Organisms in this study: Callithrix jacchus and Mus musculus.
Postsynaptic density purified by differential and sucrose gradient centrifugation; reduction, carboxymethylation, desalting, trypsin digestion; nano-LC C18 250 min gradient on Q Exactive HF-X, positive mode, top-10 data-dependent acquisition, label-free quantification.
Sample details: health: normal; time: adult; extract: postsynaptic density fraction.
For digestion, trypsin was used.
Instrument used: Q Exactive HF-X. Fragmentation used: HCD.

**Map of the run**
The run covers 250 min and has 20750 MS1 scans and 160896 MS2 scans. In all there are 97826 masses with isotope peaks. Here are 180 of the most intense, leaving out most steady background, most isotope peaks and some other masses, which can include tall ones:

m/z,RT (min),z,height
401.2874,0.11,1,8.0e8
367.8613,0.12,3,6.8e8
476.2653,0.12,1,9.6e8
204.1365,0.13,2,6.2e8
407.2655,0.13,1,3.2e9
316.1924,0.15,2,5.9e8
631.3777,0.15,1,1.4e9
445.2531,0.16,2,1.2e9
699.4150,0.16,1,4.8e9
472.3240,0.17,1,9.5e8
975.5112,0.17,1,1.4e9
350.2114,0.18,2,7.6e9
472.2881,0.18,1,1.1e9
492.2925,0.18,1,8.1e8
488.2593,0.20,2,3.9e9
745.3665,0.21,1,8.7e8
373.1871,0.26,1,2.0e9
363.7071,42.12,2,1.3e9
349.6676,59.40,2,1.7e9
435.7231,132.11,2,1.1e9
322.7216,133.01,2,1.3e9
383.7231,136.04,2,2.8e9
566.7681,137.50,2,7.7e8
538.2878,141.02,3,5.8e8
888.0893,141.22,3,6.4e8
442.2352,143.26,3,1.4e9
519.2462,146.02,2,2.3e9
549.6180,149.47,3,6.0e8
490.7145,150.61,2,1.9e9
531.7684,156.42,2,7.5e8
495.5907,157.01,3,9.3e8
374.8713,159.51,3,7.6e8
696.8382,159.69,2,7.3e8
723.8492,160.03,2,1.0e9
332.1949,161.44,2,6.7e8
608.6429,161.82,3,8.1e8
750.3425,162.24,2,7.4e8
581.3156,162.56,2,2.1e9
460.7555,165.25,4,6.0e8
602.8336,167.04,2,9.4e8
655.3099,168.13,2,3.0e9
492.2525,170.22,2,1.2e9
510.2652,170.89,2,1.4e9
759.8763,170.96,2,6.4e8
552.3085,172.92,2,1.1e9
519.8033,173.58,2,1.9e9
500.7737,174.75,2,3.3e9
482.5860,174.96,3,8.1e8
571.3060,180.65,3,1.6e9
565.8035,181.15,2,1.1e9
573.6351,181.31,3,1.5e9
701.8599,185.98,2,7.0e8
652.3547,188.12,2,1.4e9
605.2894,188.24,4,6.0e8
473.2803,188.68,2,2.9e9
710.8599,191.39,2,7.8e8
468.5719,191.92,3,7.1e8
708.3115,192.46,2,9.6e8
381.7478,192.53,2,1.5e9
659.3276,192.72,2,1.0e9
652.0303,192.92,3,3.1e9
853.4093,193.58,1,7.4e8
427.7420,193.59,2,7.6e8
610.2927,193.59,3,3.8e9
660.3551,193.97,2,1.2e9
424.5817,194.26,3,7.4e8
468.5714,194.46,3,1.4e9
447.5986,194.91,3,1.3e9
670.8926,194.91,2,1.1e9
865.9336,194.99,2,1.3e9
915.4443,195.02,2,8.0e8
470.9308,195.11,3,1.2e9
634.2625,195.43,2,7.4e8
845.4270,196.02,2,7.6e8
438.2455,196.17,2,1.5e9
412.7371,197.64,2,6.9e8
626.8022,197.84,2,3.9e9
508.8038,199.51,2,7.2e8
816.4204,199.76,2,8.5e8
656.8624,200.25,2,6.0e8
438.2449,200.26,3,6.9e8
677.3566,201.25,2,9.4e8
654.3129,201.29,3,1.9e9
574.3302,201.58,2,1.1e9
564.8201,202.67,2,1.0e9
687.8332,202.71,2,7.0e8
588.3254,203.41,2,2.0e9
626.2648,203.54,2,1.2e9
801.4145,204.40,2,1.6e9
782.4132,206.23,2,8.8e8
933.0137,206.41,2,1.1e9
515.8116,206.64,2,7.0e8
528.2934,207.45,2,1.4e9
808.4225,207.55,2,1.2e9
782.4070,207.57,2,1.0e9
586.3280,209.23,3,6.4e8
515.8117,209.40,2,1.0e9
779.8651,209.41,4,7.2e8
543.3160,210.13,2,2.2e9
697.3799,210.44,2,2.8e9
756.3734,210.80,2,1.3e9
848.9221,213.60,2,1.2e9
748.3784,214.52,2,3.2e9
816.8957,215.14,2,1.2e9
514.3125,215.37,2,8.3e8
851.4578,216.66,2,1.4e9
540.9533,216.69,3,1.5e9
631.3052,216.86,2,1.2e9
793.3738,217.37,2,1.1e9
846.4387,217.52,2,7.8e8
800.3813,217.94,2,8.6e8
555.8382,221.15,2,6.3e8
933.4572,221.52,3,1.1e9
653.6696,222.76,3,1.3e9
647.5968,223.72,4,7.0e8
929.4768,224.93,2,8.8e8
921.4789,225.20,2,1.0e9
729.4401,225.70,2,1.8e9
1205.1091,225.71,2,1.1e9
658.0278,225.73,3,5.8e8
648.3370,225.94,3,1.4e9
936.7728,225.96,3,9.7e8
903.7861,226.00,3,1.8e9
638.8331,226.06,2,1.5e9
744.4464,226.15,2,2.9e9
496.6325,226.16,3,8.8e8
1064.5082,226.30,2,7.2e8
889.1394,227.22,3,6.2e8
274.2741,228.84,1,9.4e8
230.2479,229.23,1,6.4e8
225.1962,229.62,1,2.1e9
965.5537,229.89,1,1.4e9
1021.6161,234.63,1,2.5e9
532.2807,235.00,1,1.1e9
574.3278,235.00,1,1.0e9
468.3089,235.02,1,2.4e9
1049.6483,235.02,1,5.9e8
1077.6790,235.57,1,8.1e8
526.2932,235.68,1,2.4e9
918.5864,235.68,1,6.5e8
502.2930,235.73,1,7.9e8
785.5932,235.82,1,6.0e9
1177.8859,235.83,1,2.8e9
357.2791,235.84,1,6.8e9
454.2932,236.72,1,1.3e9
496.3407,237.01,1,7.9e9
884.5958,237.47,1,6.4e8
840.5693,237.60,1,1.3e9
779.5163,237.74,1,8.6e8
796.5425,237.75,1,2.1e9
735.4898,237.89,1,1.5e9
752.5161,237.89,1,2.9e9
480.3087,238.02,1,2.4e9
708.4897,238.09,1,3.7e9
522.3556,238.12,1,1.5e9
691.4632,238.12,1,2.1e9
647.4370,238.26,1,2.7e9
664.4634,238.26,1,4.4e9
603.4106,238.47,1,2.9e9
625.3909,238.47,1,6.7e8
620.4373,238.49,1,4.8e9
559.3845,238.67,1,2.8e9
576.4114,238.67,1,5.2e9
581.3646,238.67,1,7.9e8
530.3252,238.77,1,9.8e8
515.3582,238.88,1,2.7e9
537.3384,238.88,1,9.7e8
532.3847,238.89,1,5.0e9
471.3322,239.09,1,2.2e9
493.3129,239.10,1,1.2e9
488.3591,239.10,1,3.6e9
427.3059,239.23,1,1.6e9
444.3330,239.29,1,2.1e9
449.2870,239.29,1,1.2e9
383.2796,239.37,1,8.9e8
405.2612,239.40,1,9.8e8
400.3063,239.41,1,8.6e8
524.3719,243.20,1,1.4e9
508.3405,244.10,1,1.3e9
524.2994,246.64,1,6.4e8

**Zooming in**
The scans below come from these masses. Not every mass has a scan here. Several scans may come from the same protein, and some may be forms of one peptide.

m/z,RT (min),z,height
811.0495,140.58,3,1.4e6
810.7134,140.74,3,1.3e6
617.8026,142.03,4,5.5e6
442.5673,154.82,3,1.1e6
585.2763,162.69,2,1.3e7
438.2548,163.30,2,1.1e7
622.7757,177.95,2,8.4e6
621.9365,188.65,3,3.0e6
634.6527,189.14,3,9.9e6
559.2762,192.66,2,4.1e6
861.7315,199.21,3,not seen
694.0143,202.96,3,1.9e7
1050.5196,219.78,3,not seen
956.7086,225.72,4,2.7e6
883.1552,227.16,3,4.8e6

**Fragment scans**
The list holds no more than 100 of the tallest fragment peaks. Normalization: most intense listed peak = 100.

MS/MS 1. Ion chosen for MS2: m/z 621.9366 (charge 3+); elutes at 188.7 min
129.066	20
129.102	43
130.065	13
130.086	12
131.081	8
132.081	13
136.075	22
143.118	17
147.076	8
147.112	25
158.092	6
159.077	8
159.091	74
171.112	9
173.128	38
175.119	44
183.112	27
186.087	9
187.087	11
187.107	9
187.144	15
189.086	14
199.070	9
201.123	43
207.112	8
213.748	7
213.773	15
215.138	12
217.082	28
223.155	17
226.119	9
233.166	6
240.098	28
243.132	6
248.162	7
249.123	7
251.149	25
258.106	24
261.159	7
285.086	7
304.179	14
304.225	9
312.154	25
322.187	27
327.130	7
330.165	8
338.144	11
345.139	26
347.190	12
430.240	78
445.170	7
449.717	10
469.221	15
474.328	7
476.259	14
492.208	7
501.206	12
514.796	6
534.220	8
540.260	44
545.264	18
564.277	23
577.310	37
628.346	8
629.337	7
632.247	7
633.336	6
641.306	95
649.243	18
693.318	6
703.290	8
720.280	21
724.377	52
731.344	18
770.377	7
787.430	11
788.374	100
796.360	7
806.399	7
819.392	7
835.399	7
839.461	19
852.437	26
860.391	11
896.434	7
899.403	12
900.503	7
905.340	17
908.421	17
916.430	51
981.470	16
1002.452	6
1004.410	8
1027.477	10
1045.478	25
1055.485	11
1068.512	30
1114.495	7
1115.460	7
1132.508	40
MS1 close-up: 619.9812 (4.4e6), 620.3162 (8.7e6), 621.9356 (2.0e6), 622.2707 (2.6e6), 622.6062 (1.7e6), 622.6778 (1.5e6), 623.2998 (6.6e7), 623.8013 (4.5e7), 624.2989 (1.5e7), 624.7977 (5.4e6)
First choice: AEHYMASDVEWDPTGR
Confidence: very strong
Other contenders: -
Source protein: Eukaryotic translation initiation factor 3 subunit B (EIF3B, F7IGF2)
Ions assigned: 430.240 (y4) | 159.091 (imm W) | 175.119 (y1) | 136.075 (imm Y) | 731.344 (y6) | 545.264 (y5) | 905.340 (b8) | 501.206 (b4) | 338.144 (b3) | 860.391 (y7) | 1004.410 (b9) | 703.290 (b6) | 207.112 (y4-17(2+)) | 632.247 (b5) | 158.092 (y1-17)

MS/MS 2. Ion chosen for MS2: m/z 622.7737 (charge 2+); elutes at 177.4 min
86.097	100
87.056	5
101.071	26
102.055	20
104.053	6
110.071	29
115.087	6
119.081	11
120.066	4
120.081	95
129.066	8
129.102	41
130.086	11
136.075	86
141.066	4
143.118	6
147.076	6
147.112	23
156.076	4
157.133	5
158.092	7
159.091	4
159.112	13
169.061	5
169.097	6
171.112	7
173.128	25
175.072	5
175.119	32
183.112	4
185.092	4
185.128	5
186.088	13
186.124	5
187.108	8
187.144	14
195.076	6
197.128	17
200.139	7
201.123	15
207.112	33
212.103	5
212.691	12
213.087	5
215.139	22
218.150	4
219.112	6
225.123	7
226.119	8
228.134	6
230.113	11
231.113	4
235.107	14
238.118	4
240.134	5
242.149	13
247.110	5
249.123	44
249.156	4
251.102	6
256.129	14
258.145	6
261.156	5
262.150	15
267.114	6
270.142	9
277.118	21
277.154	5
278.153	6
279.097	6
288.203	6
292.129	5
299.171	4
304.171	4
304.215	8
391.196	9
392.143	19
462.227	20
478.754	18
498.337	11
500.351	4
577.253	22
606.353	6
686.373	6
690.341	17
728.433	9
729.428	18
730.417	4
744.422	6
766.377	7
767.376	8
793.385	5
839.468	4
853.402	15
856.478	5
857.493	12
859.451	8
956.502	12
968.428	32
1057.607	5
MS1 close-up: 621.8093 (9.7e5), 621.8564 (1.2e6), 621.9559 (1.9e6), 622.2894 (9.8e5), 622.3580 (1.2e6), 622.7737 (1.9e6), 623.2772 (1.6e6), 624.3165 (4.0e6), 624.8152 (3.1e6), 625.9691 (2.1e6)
First choice: unidentified

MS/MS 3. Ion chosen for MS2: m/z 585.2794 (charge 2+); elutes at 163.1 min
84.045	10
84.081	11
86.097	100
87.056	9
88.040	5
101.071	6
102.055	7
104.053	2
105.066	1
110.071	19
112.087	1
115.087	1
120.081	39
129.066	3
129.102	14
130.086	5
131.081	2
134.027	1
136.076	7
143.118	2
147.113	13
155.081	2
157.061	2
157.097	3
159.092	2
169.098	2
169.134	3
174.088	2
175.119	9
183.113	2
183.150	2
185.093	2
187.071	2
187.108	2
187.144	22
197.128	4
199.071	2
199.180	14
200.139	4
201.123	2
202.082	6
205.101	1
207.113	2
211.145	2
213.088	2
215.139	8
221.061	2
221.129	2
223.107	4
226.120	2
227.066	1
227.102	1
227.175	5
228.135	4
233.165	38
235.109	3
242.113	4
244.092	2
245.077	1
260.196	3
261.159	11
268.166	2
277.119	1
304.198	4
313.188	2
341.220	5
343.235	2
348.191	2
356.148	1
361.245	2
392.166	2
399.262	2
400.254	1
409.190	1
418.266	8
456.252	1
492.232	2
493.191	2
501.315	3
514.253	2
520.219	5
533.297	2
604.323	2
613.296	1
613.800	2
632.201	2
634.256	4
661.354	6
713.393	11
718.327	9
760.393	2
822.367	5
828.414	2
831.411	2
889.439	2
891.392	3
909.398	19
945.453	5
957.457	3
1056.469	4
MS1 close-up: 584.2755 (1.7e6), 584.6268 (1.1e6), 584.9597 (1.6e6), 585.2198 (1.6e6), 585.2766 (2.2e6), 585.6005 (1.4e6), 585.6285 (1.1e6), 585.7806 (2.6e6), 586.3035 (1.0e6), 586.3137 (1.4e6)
First choice: LFSC(+58.01)GADGTLK
Confidence: weak
Other contenders: IFSC(+58.01)GADGTLK [weak]
Source protein: DmX-like protein 2 isoform 1 (DMXL2, U3FV43)
Ions assigned (top candidate): 86.097 (imm L/I) | 120.081 (imm F) | 233.165 (a2) | 187.144 (internal TL-28) | 909.398 (y9) | 129.102 (y1-18) | 147.113 (y1) | 84.081 (imm K-17) | 261.159 (b2) | 215.139 (internal TL) | 418.266 (y4) | 661.354 (y7) | 101.071 (internal GA-28) | 822.367 (y8) | 130.086 (y1-17) | 520.219 (y10-17(2+)) | 88.040 (imm D) | 197.128 (internal TL-18) | 1056.469 (y10) | 129.066 (internal GA) | 260.196 (y2) | 235.109 (internal FS) | 891.392 (y9-18) | 207.113 (internal FS-28) | 343.235 (y3-18) | 533.297 (y5) | 187.071 (internal AD) | 244.092 (internal GAD) | 604.323 (y6) | 361.245 (y3) | 348.191 (b3) | 400.254 (y4-18)

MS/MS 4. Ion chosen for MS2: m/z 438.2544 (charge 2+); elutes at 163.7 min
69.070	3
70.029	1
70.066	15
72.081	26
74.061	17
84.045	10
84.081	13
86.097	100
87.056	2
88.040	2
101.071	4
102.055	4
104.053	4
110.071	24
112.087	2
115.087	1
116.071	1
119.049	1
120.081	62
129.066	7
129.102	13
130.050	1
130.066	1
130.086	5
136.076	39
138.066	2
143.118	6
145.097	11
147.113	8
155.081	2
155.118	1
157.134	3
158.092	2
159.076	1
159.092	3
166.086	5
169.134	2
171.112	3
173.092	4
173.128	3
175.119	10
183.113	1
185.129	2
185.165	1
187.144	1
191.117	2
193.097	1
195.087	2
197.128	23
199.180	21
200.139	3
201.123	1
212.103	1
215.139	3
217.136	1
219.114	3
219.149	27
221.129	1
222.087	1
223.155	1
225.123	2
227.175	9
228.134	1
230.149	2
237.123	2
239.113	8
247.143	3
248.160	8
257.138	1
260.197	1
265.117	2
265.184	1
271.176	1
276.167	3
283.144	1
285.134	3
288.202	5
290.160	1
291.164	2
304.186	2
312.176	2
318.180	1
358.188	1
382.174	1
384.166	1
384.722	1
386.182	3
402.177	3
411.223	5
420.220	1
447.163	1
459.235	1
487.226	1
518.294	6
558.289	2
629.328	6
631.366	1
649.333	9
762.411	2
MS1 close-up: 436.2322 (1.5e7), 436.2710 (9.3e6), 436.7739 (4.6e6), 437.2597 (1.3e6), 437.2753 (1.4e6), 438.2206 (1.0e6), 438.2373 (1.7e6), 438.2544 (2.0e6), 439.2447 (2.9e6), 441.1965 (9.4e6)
First choice: ILMTELR
Confidence: very strong
Other contenders: -
Source protein: DmX-like protein 2 isoform 1 (DMXL2, U3FV43)
Ions assigned: 86.097 (imm L/I) | 199.180 (a2) | 74.061 (imm T) | 175.119 (y1) | 84.045 (imm E-18) | 649.333 (y5) | 227.175 (b2) | 518.294 (y4) | 288.202 (y2) | 102.055 (imm E) | 104.053 (imm M) | 112.087 (imm R-17) | 158.092 (y1-17) | 762.411 (y6) | 271.176 (y2-17)

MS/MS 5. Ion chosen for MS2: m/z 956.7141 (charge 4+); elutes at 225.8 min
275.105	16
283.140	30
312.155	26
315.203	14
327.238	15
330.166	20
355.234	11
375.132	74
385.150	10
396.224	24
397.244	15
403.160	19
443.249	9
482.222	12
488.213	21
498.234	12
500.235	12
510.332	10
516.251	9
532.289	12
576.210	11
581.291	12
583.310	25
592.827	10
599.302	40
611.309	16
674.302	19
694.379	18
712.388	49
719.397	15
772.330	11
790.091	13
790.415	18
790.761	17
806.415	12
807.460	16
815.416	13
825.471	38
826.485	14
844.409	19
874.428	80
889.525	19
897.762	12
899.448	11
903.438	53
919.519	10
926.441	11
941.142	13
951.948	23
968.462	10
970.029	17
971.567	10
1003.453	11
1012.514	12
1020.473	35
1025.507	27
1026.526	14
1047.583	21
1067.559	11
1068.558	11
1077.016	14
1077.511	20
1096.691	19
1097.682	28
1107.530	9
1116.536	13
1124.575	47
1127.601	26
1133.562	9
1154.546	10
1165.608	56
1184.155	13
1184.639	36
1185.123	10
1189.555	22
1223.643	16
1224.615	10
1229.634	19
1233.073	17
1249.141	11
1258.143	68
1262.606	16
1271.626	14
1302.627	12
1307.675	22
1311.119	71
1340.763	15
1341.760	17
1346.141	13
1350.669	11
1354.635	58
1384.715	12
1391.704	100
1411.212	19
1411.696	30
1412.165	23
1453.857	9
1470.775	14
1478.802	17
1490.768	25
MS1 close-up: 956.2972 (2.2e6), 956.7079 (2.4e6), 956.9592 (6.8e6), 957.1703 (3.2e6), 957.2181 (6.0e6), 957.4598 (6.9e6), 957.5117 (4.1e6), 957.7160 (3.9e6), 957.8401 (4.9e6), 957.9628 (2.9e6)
First choice: NVC(+58.01)LWDTLISPGNSLIHGFTC(+58.01)HDHGATVLQYAPK
Confidence: very strong
Other contenders: -
Source protein: DmX-like protein 2 isoform 1 (DMXL2, U3FV43)
Ions assigned: 874.428 (y24(3+)) | 375.132 (b3) | 1311.119 (y24(2+)) | 1354.635 (y25(2+)) | 903.438 (y25(3+)) | 1184.639 (y11) | 1020.473 (y18(2+)) | 312.155 (internal DTL-18) | 951.948 (y17(2+)) | 1047.583 (y10) | 488.213 (b4) | 1077.511 (y19(2+)+i) | 330.166 (internal DTL) | 1411.212 (y26(2+)) | 674.302 (b5) | 403.160 (internal WDT) | 1262.606 (y23(2+)) | 719.397 (y6) | 1077.016 (y19(2+)) | 315.203 (y3) | 941.142 (y26(3+)) | 1116.536 (b9) | 1346.141 (y25-17(2+)) | 1012.514 (y28(3+)) | 1302.627 (y24-17(2+)) | 576.210 (internal C(+58.01)LWD) | 1003.453 (b8) | 385.150 (internal WDT-18) | 919.519 (y8) | 592.827 (y11(2+)) | 443.249 (internal DTLI) | 1133.562 (y20(2+))

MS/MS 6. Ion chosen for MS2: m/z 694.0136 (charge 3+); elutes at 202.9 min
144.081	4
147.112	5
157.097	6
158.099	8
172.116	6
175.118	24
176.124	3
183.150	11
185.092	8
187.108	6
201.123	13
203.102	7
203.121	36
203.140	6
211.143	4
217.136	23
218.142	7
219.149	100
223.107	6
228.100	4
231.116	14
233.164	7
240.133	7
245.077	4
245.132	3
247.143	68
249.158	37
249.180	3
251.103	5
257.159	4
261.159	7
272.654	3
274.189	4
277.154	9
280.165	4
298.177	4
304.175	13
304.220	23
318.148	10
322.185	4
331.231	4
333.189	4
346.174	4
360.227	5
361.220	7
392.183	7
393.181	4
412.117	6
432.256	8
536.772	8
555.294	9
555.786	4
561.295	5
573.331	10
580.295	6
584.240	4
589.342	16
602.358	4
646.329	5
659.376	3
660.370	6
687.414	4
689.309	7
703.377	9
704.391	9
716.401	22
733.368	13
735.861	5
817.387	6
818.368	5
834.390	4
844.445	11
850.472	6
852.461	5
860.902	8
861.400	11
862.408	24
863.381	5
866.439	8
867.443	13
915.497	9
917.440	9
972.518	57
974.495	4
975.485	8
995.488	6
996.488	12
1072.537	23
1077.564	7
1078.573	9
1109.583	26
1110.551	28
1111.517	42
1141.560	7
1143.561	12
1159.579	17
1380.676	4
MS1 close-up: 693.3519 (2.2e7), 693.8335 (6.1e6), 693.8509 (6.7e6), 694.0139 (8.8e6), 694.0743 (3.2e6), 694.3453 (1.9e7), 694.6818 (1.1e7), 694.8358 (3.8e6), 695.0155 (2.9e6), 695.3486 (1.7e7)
First choice: VFLSYC(+58.01)SLHGAQGGGLASVR
Confidence: very strong
Other contenders: -
Source protein: DmX-like protein 2 isoform 1 (DMXL2, U3FV43)
Ions assigned: 219.149 (a2) | 247.143 (b2) | 972.518 (y11) | 1109.583 (y12) | 175.118 (y1) | 716.401 (y8) | 861.400 (y17(2+)+i) | 555.294 (y12(2+)) | 917.440 (y18(2+)) | 915.497 (y10) | 860.902 (y17(2+)) | 432.256 (y4) | 361.220 (y3) | 817.387 (y16(2+)) | 412.117 (internal SYC(+58.01)) | 735.861 (y15(2+)) | 360.227 (b3) | 257.159 (y2-17) | 274.189 (y2) | 602.358 (y6) | 176.124 (y1+i) | 659.376 (y7)

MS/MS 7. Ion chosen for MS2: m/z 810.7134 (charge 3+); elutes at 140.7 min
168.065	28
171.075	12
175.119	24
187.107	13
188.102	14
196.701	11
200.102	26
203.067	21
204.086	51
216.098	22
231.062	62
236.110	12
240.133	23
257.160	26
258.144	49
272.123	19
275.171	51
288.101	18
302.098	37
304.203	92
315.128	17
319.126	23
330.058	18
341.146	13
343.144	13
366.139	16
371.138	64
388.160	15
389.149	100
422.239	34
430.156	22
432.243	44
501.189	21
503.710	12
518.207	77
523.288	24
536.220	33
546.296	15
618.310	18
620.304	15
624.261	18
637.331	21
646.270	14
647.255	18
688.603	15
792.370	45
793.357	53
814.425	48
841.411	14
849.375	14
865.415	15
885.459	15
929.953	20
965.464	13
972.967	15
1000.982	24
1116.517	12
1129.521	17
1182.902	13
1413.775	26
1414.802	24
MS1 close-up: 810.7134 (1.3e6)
First choice: DDAQAAEADASKKDEAPVADGVEK
Confidence: strong
Other contenders: -
Source protein: Neuromodulin (GAP43, F6XZY9)
Ions assigned: 231.062 (b2) | 258.144 (y2-18) | 814.425 (y8) | 432.243 (y4) | 302.098 (b3) | 1000.982 (y20(2+)) | 430.156 (b4) | 501.189 (b5) | 203.067 (a2) | 929.953 (y18(2+)) | 272.123 (internal AAE) | 618.310 (y6) | 1129.521 (y11) | 315.128 (internal DAQ) | 885.459 (y9) | 620.304 (y12-18(2+)) | 865.415 (y17(2+)) | 965.464 (y19(2+))

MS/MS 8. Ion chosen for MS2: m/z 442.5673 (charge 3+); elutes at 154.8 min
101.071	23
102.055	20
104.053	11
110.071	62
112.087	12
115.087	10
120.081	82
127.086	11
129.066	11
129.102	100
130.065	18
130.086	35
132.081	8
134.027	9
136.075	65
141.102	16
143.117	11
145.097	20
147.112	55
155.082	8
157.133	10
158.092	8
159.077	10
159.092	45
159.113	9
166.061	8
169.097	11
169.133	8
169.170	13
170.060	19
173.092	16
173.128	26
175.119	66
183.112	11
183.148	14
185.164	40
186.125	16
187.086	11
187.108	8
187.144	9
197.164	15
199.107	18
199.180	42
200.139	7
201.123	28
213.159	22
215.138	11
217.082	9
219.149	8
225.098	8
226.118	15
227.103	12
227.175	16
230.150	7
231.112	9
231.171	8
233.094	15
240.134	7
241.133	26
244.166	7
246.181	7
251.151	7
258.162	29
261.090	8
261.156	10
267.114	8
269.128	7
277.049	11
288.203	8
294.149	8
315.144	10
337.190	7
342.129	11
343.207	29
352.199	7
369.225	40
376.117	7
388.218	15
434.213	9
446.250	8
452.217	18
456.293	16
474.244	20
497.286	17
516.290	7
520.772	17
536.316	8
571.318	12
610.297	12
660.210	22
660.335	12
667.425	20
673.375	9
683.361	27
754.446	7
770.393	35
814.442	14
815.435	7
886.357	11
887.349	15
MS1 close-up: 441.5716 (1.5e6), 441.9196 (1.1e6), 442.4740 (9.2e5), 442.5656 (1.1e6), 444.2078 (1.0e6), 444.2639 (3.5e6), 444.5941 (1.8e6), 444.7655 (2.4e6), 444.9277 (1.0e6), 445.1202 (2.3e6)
First choice: WVPEDKDIPAR
Confidence: strong
Other contenders: -
Source protein: Eukaryotic translation initiation factor 3 subunit B (EIF3B, F7IGF2)
Ions assigned: 175.119 (y1) | 159.092 (imm W) | 258.162 (a2) | 343.207 (y3) | 102.055 (imm E) | 520.772 (y9(2+)) | 456.293 (y4) | 814.442 (y7) | 112.087 (imm R-17) | 571.318 (y5) | 158.092 (y1-17)

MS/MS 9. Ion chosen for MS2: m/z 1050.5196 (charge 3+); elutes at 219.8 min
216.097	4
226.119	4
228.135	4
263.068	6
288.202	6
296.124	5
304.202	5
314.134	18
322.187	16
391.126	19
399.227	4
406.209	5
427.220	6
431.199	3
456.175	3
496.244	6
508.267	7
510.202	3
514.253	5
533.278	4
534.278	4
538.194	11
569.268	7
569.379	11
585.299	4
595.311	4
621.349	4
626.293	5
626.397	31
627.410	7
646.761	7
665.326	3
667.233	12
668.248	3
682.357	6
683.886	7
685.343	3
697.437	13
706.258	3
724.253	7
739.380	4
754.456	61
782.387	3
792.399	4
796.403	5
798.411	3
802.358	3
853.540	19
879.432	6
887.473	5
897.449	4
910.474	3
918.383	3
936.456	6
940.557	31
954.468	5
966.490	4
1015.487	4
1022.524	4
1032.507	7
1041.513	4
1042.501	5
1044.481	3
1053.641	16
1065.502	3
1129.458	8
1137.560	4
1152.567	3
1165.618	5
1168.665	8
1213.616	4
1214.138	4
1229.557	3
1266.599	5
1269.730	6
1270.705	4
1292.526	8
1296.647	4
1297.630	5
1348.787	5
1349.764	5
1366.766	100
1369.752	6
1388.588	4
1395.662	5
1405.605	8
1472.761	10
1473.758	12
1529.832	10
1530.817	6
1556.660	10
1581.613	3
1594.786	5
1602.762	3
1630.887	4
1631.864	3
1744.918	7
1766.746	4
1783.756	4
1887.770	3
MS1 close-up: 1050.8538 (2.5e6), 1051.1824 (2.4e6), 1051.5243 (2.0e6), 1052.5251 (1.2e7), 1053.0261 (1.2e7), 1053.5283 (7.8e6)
First choice: M(+15.99)DQFEGPPPNYINTYPTDLSVGAGPAILR
Confidence: strong
Other contenders: -
Source protein: DmX-like protein 2 isoform 1 (DMXL2, U3FV43)
Ions assigned: 1366.766 (y14) | 754.456 (y8) | 940.557 (y10) | 626.397 (y6) | 391.126 (b3) | 314.134 (internal PTD) | 1053.641 (y11) | 697.437 (y7) | 667.233 (b5) | 569.379 (y5) | 538.194 (b4) | 1529.832 (y15) | 1168.665 (y12) | 1292.526 (b11) | 1129.458 (b10) | 1405.605 (b12) | 569.268 (internal PPPNY) | 683.886 (y14(2+)) | 724.253 (b6) | 1744.918 (y17) | 288.202 (y2) | 427.220 (internal PTDL) | 1269.730 (y13) | 263.068 (b2) | 682.357 (internal PPPNYI) | 514.253 (internal PTDLS) | 296.124 (internal PTD-18) | 406.209 (internal PPPN) | 1783.756 (b15) | 226.119 (internal AGP) | 216.097 (internal NT) | 1388.588 (b12-17) | 1630.887 (y16) | 1766.746 (b15-17) | 228.135 (internal IN) | 585.299 (internal PPNYI) | 510.202 (a4) | 706.258 (b6-18)

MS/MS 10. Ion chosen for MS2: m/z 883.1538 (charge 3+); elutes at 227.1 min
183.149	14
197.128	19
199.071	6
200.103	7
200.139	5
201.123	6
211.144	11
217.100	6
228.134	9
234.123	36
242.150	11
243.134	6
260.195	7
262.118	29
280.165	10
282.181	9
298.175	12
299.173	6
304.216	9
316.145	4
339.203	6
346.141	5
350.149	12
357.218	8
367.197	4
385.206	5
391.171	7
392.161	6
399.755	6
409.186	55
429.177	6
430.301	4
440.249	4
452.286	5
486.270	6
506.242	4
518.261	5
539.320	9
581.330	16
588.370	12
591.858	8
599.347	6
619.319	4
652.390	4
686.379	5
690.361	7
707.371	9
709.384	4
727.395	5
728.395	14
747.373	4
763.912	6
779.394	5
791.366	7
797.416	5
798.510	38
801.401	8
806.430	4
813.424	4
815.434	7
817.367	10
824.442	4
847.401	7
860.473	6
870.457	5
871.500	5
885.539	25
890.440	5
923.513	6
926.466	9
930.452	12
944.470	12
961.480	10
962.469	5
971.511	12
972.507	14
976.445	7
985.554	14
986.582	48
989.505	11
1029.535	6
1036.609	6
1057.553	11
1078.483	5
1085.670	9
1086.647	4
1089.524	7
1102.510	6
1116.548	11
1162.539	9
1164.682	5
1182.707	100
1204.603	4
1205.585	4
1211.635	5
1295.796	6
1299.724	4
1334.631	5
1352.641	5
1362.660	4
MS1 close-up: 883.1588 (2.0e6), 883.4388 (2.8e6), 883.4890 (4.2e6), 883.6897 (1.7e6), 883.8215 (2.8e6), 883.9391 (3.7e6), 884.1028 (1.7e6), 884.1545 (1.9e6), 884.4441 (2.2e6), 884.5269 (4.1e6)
First choice: NFFPIAGLEFSELPVTSPLGTAVIK
Confidence: very strong
Other contenders: -
Source protein: DmX-like protein 2 isoform 1 (DMXL2, U3FV43)
Ions assigned: 1182.707 (y12) | 409.186 (b3) | 986.582 (y10) | 798.510 (y8) | 234.123 (a2) | 262.118 (b2) | 885.539 (y9) | 197.128 (internal PV) | 581.330 (internal PIAGLE) | 972.507 (b9-18+i) | 183.149 (internal PI-28) | 971.511 (b9-18) | 588.370 (y6) | 298.175 (internal PVT) | 989.505 (b9) | 242.150 (internal IAG) | 211.144 (internal PI) | 280.165 (internal PVT-18) | 1085.670 (y11) | 282.181 (internal PIA) | 539.320 (internal PLGTAV) | 591.858 (y12(2+)) | 391.171 (b3-18) | 690.361 (b6) | 260.195 (y2) | 860.473 (b8) | 399.755 (y8(2+)) | 1295.796 (y13) | 339.203 (internal PIAG) | 201.123 (internal VT) | 392.161 (b3-17) | 243.134 (internal LE) | 1352.641 (b12) | 385.206 (internal PVTS) | 1334.631 (b12-18) | 452.286 (internal PIAGL) | 1164.682 (y12-18) | 440.249 (internal PLGTA) | 506.242 (b4) | 747.373 (b7) | 1205.585 (b11-18) | 619.319 (b5) | 430.301 (y4)

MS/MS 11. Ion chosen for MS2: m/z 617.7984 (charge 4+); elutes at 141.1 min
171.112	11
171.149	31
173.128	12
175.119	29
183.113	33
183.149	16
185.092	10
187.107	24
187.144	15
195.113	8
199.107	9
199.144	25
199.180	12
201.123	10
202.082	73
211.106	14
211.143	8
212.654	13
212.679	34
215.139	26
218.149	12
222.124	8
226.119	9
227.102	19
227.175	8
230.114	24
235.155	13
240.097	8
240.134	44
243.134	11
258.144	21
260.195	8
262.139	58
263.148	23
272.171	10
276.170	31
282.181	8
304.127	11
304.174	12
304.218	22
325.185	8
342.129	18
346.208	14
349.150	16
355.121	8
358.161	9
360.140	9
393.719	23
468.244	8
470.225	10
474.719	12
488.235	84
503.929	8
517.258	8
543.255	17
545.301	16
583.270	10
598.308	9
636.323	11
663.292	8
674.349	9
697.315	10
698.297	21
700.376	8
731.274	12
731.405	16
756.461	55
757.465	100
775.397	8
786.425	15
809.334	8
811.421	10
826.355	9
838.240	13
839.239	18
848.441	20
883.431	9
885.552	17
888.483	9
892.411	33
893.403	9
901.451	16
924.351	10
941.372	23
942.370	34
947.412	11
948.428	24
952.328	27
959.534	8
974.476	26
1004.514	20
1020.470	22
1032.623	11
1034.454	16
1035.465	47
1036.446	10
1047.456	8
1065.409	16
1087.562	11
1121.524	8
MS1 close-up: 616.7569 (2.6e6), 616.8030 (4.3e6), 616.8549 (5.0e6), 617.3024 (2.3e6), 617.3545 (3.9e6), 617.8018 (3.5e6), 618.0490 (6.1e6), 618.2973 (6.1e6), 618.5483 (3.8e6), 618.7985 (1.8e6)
First choice: (-17.03)-QVEKNDEDQKIEQDGIKPEDK
Confidence: very strong
Other contenders: -
Source protein: Neuromodulin (GAP43, F6XZY9)
Ions assigned: 488.235 (y4) | 262.139 (y2) | 183.113 (a2) | 941.372 (b8) | 393.719 (y7(2+)) | 901.451 (y8) | 786.425 (y7) | 211.106 (b2) | 636.323 (y11(2+)) | 470.225 (y4-18) | 697.315 (b6) | 924.351 (b8-17) | 598.308 (y5-18) | 826.355 (b7) | 468.244 (b4) | 809.334 (b7-17) | 700.376 (y12(2+))

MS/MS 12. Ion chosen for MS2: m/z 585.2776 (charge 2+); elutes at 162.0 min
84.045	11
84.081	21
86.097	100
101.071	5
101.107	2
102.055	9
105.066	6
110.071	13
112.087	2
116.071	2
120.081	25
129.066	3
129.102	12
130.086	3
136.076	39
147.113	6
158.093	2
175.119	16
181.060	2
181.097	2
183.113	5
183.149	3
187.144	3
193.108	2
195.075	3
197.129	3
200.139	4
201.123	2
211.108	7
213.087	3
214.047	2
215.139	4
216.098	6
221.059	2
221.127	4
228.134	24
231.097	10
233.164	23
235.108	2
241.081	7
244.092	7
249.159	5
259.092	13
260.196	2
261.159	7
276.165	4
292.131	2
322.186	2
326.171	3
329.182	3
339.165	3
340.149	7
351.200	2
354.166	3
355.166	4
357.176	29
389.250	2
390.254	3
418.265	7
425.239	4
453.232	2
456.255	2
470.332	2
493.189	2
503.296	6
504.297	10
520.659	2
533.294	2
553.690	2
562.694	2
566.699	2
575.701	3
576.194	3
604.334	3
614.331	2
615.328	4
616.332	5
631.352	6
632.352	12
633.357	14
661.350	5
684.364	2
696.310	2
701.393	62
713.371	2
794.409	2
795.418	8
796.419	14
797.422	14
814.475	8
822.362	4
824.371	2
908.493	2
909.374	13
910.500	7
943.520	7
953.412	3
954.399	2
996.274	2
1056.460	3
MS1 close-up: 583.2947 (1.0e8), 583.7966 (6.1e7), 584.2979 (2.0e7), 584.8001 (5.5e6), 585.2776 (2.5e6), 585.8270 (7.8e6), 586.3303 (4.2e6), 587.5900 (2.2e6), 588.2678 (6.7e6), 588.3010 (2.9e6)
First choice: LFSC(+58.01)GADGTLK
Confidence: weak
Other contenders: IFSC(+58.01)GADGTLK [weak]
Source protein: DmX-like protein 2 isoform 1 (DMXL2, U3FV43)
Ions assigned (top candidate): 86.097 (imm L/I) | 120.081 (imm F) | 233.164 (a2) | 84.081 (imm K-17) | 129.102 (y1-18) | 244.092 (internal GAD) | 261.159 (b2) | 418.265 (y4) | 147.113 (y1) | 661.350 (y7) | 822.362 (y8) | 1056.460 (y10) | 130.086 (y1-17) | 604.334 (y6) | 101.107 (imm K) | 533.294 (y5) | 260.196 (y2)

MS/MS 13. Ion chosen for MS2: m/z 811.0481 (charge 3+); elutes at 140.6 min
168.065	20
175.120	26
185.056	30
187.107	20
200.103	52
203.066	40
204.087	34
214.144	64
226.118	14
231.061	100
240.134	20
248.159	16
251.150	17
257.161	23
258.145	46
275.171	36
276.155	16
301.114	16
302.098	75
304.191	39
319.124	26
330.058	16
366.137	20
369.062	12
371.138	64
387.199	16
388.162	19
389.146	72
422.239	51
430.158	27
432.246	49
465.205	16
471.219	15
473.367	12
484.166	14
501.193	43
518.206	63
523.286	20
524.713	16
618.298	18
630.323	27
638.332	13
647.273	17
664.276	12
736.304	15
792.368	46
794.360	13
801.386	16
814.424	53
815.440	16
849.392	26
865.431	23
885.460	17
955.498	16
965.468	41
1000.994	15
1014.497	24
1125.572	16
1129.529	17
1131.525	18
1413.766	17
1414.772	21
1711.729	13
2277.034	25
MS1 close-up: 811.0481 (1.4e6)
First choice: DDAQAAEADASKKDEAPVADGVEK isolated at M+1
Confidence: very strong
Other contenders: -
Source protein: Neuromodulin (GAP43, F6XZY9)
Ions assigned: 231.061 (b2) | 302.098 (b3) | 814.424 (y8) | 432.246 (y4) | 258.145 (y2-18) | 501.193 (b5) | 965.468 (y19(2+)) | 203.066 (a2) | 430.158 (b4) | 1014.497 (y10) | 865.431 (y17(2+)) | 618.298 (y6) | 1129.529 (y11) | 885.460 (y9) | 276.155 (y2) | 1000.994 (y20(2+)) | 484.166 (b5-17)

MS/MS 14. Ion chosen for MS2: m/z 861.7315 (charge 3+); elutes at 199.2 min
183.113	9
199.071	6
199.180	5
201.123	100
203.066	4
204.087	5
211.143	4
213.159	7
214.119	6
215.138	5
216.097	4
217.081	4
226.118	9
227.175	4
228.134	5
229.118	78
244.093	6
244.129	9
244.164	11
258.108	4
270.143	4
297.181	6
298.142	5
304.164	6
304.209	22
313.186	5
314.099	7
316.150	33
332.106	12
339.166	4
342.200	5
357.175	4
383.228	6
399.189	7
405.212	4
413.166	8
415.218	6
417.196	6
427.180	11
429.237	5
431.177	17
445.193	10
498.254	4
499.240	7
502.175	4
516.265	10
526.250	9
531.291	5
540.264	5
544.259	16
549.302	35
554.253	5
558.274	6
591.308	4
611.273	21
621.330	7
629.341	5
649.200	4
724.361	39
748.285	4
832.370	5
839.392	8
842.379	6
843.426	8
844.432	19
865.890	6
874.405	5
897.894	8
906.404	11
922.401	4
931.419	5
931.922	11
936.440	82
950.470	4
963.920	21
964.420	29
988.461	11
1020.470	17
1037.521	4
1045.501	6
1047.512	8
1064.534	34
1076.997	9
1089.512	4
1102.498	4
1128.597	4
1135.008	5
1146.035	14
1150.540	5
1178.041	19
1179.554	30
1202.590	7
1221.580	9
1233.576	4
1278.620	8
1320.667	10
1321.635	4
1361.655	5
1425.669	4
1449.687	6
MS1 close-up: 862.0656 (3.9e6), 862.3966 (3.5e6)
First choice: VESDLLDQEEM(+15.99)VDKPDIGSYER
Confidence: very strong
Other contenders: -
Source protein: DmX-like protein 2 isoform 1 (DMXL2, U3FV43)
Ions assigned: 201.123 (a2) | 936.440 (y8) | 229.118 (b2) | 724.361 (y6) | 1064.534 (y9) | 316.150 (b3) | 1179.554 (y10) | 964.420 (y16(2+)+i) | 611.273 (y5) | 963.920 (y16(2+)) | 1178.041 (y20(2+)) | 1020.470 (y17(2+)) | 431.177 (b4) | 544.259 (b5) | 1146.035 (y20-64(2+)) | 332.106 (internal ESD) | 931.922 (y16-64(2+)) | 988.461 (y17-64(2+)) | 906.404 (y15(2+)) | 445.193 (internal ESDL) | 516.265 (a5) | 244.129 (internal DK) | 526.250 (b5-18) | 1076.997 (y18(2+)) | 413.166 (b4-18) | 839.392 (y7) | 897.894 (y15-17(2+)) | 1278.620 (y11) | 1047.512 (y9-17) | 314.099 (internal ESD-18) | 842.379 (y14(2+)) | 244.093 (internal DQ) | 199.071 (internal ES-18) | 304.164 (y2) | 429.237 (internal SDLL) | 342.200 (internal DLL) | 199.180 (internal LL-28) | 874.405 (y15-64(2+)) | 554.253 (y4) | 298.142 (b3-18) | 357.175 (internal LDQ) | 258.108 (internal QE) | 217.081 (internal ES) | 203.066 (internal SD) | 216.097 (internal DQ-28) | 227.175 (internal LL) | 1425.669 (y12) | 502.175 (internal DQEE)

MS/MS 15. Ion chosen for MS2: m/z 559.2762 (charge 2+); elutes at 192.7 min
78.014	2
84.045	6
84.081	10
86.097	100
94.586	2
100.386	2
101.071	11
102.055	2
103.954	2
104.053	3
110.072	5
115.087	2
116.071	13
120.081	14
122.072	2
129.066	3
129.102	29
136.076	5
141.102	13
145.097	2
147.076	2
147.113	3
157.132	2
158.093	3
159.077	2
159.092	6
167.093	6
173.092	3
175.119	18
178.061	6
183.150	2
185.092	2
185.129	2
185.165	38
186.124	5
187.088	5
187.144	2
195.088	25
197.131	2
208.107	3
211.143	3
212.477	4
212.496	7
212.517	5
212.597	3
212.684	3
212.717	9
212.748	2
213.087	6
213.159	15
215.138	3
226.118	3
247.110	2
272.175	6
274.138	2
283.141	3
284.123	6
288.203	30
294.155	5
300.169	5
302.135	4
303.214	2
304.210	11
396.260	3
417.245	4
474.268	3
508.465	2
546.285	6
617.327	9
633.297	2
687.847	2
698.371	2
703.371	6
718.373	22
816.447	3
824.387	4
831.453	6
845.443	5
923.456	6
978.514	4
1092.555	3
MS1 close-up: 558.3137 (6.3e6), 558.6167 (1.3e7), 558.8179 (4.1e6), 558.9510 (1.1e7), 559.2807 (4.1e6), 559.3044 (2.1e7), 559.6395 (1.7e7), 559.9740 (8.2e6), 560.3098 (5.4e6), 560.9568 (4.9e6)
First choice: GHVC(+58.01)IFDIR
Confidence: strong
Other contenders: -
Source protein: DmX-like protein 2 isoform 1 (DMXL2, U3FV43)
Ions assigned: 86.097 (imm L/I) | 288.203 (y2) | 195.088 (b2) | 175.119 (y1) | 120.081 (imm F) | 167.093 (a2) | 923.456 (y7) | 110.072 (imm H) | 294.155 (b3) | 824.387 (y6) | 158.093 (y1-17)
Apparently also in the isolation window: VLAGDKNFITAEELR/3 at m/z 559.31, with 213.159 (b2) | 417.245 (y3) | 546.285 (y4) | 617.327 (y5) | 718.373 (y6) | 831.453 (y7)

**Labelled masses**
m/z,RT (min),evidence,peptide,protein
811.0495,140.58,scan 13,DDAQAAEADASKKDEAPVADGVEK isolated at M+1,GAP43
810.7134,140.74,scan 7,DDAQAAEADASKKDEAPVADGVEK,GAP43
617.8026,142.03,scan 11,(-17.03)-QVEKNDEDQKIEQDGIKPEDK,GAP43
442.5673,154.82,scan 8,WVPEDKDIPAR,EIF3B
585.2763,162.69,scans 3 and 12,LFSC(+58.01)GADGTLK (I or L uncertain),DMXL2
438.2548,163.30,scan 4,ILMTELR,DMXL2
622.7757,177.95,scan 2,unassigned,-
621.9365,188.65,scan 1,AEHYMASDVEWDPTGR,EIF3B
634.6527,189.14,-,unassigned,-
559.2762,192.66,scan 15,GHVC(+58.01)IFDIR,DMXL2
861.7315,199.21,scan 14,VESDLLDQEEM(+15.99)VDKPDIGSYER,DMXL2
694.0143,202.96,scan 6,VFLSYC(+58.01)SLHGAQGGGLASVR,DMXL2
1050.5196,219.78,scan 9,M(+15.99)DQFEGPPPNYINTYPTDLSVGAGPAILR,DMXL2
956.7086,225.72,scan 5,NVC(+58.01)LWDTLISPGNSLIHGFTC(+58.01)HDHGATVLQYAPK,DMXL2
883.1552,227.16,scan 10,NFFPIAGLEFSELPVTSPLGTAVIK,DMXL2

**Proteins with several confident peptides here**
- Scans 1 and 8: 2 peptides of Eukaryotic translation initiation factor 3 subunit B (EIF3B, F7IGF2). These scans cover residues 478-488 and 645-660 of its 810 residues.
- Scans 3, 4, 5, 6, 9, 10, 12, 14 and 15: 8 peptides of DmX-like protein 2 isoform 1 (DMXL2, U3FV43). These scans cover residues 2050-2056, 2105-2126, 2157-2176, 2525-2549, 2562-2590, 2879-2912, 2923-2931 and 3009-3019 of its 3037 residues.
- Scans 7, 11 and 13: 2 peptides of Neuromodulin (GAP43, F6XZY9). These scans cover residues 19-39 and 66-89 of its 247 residues.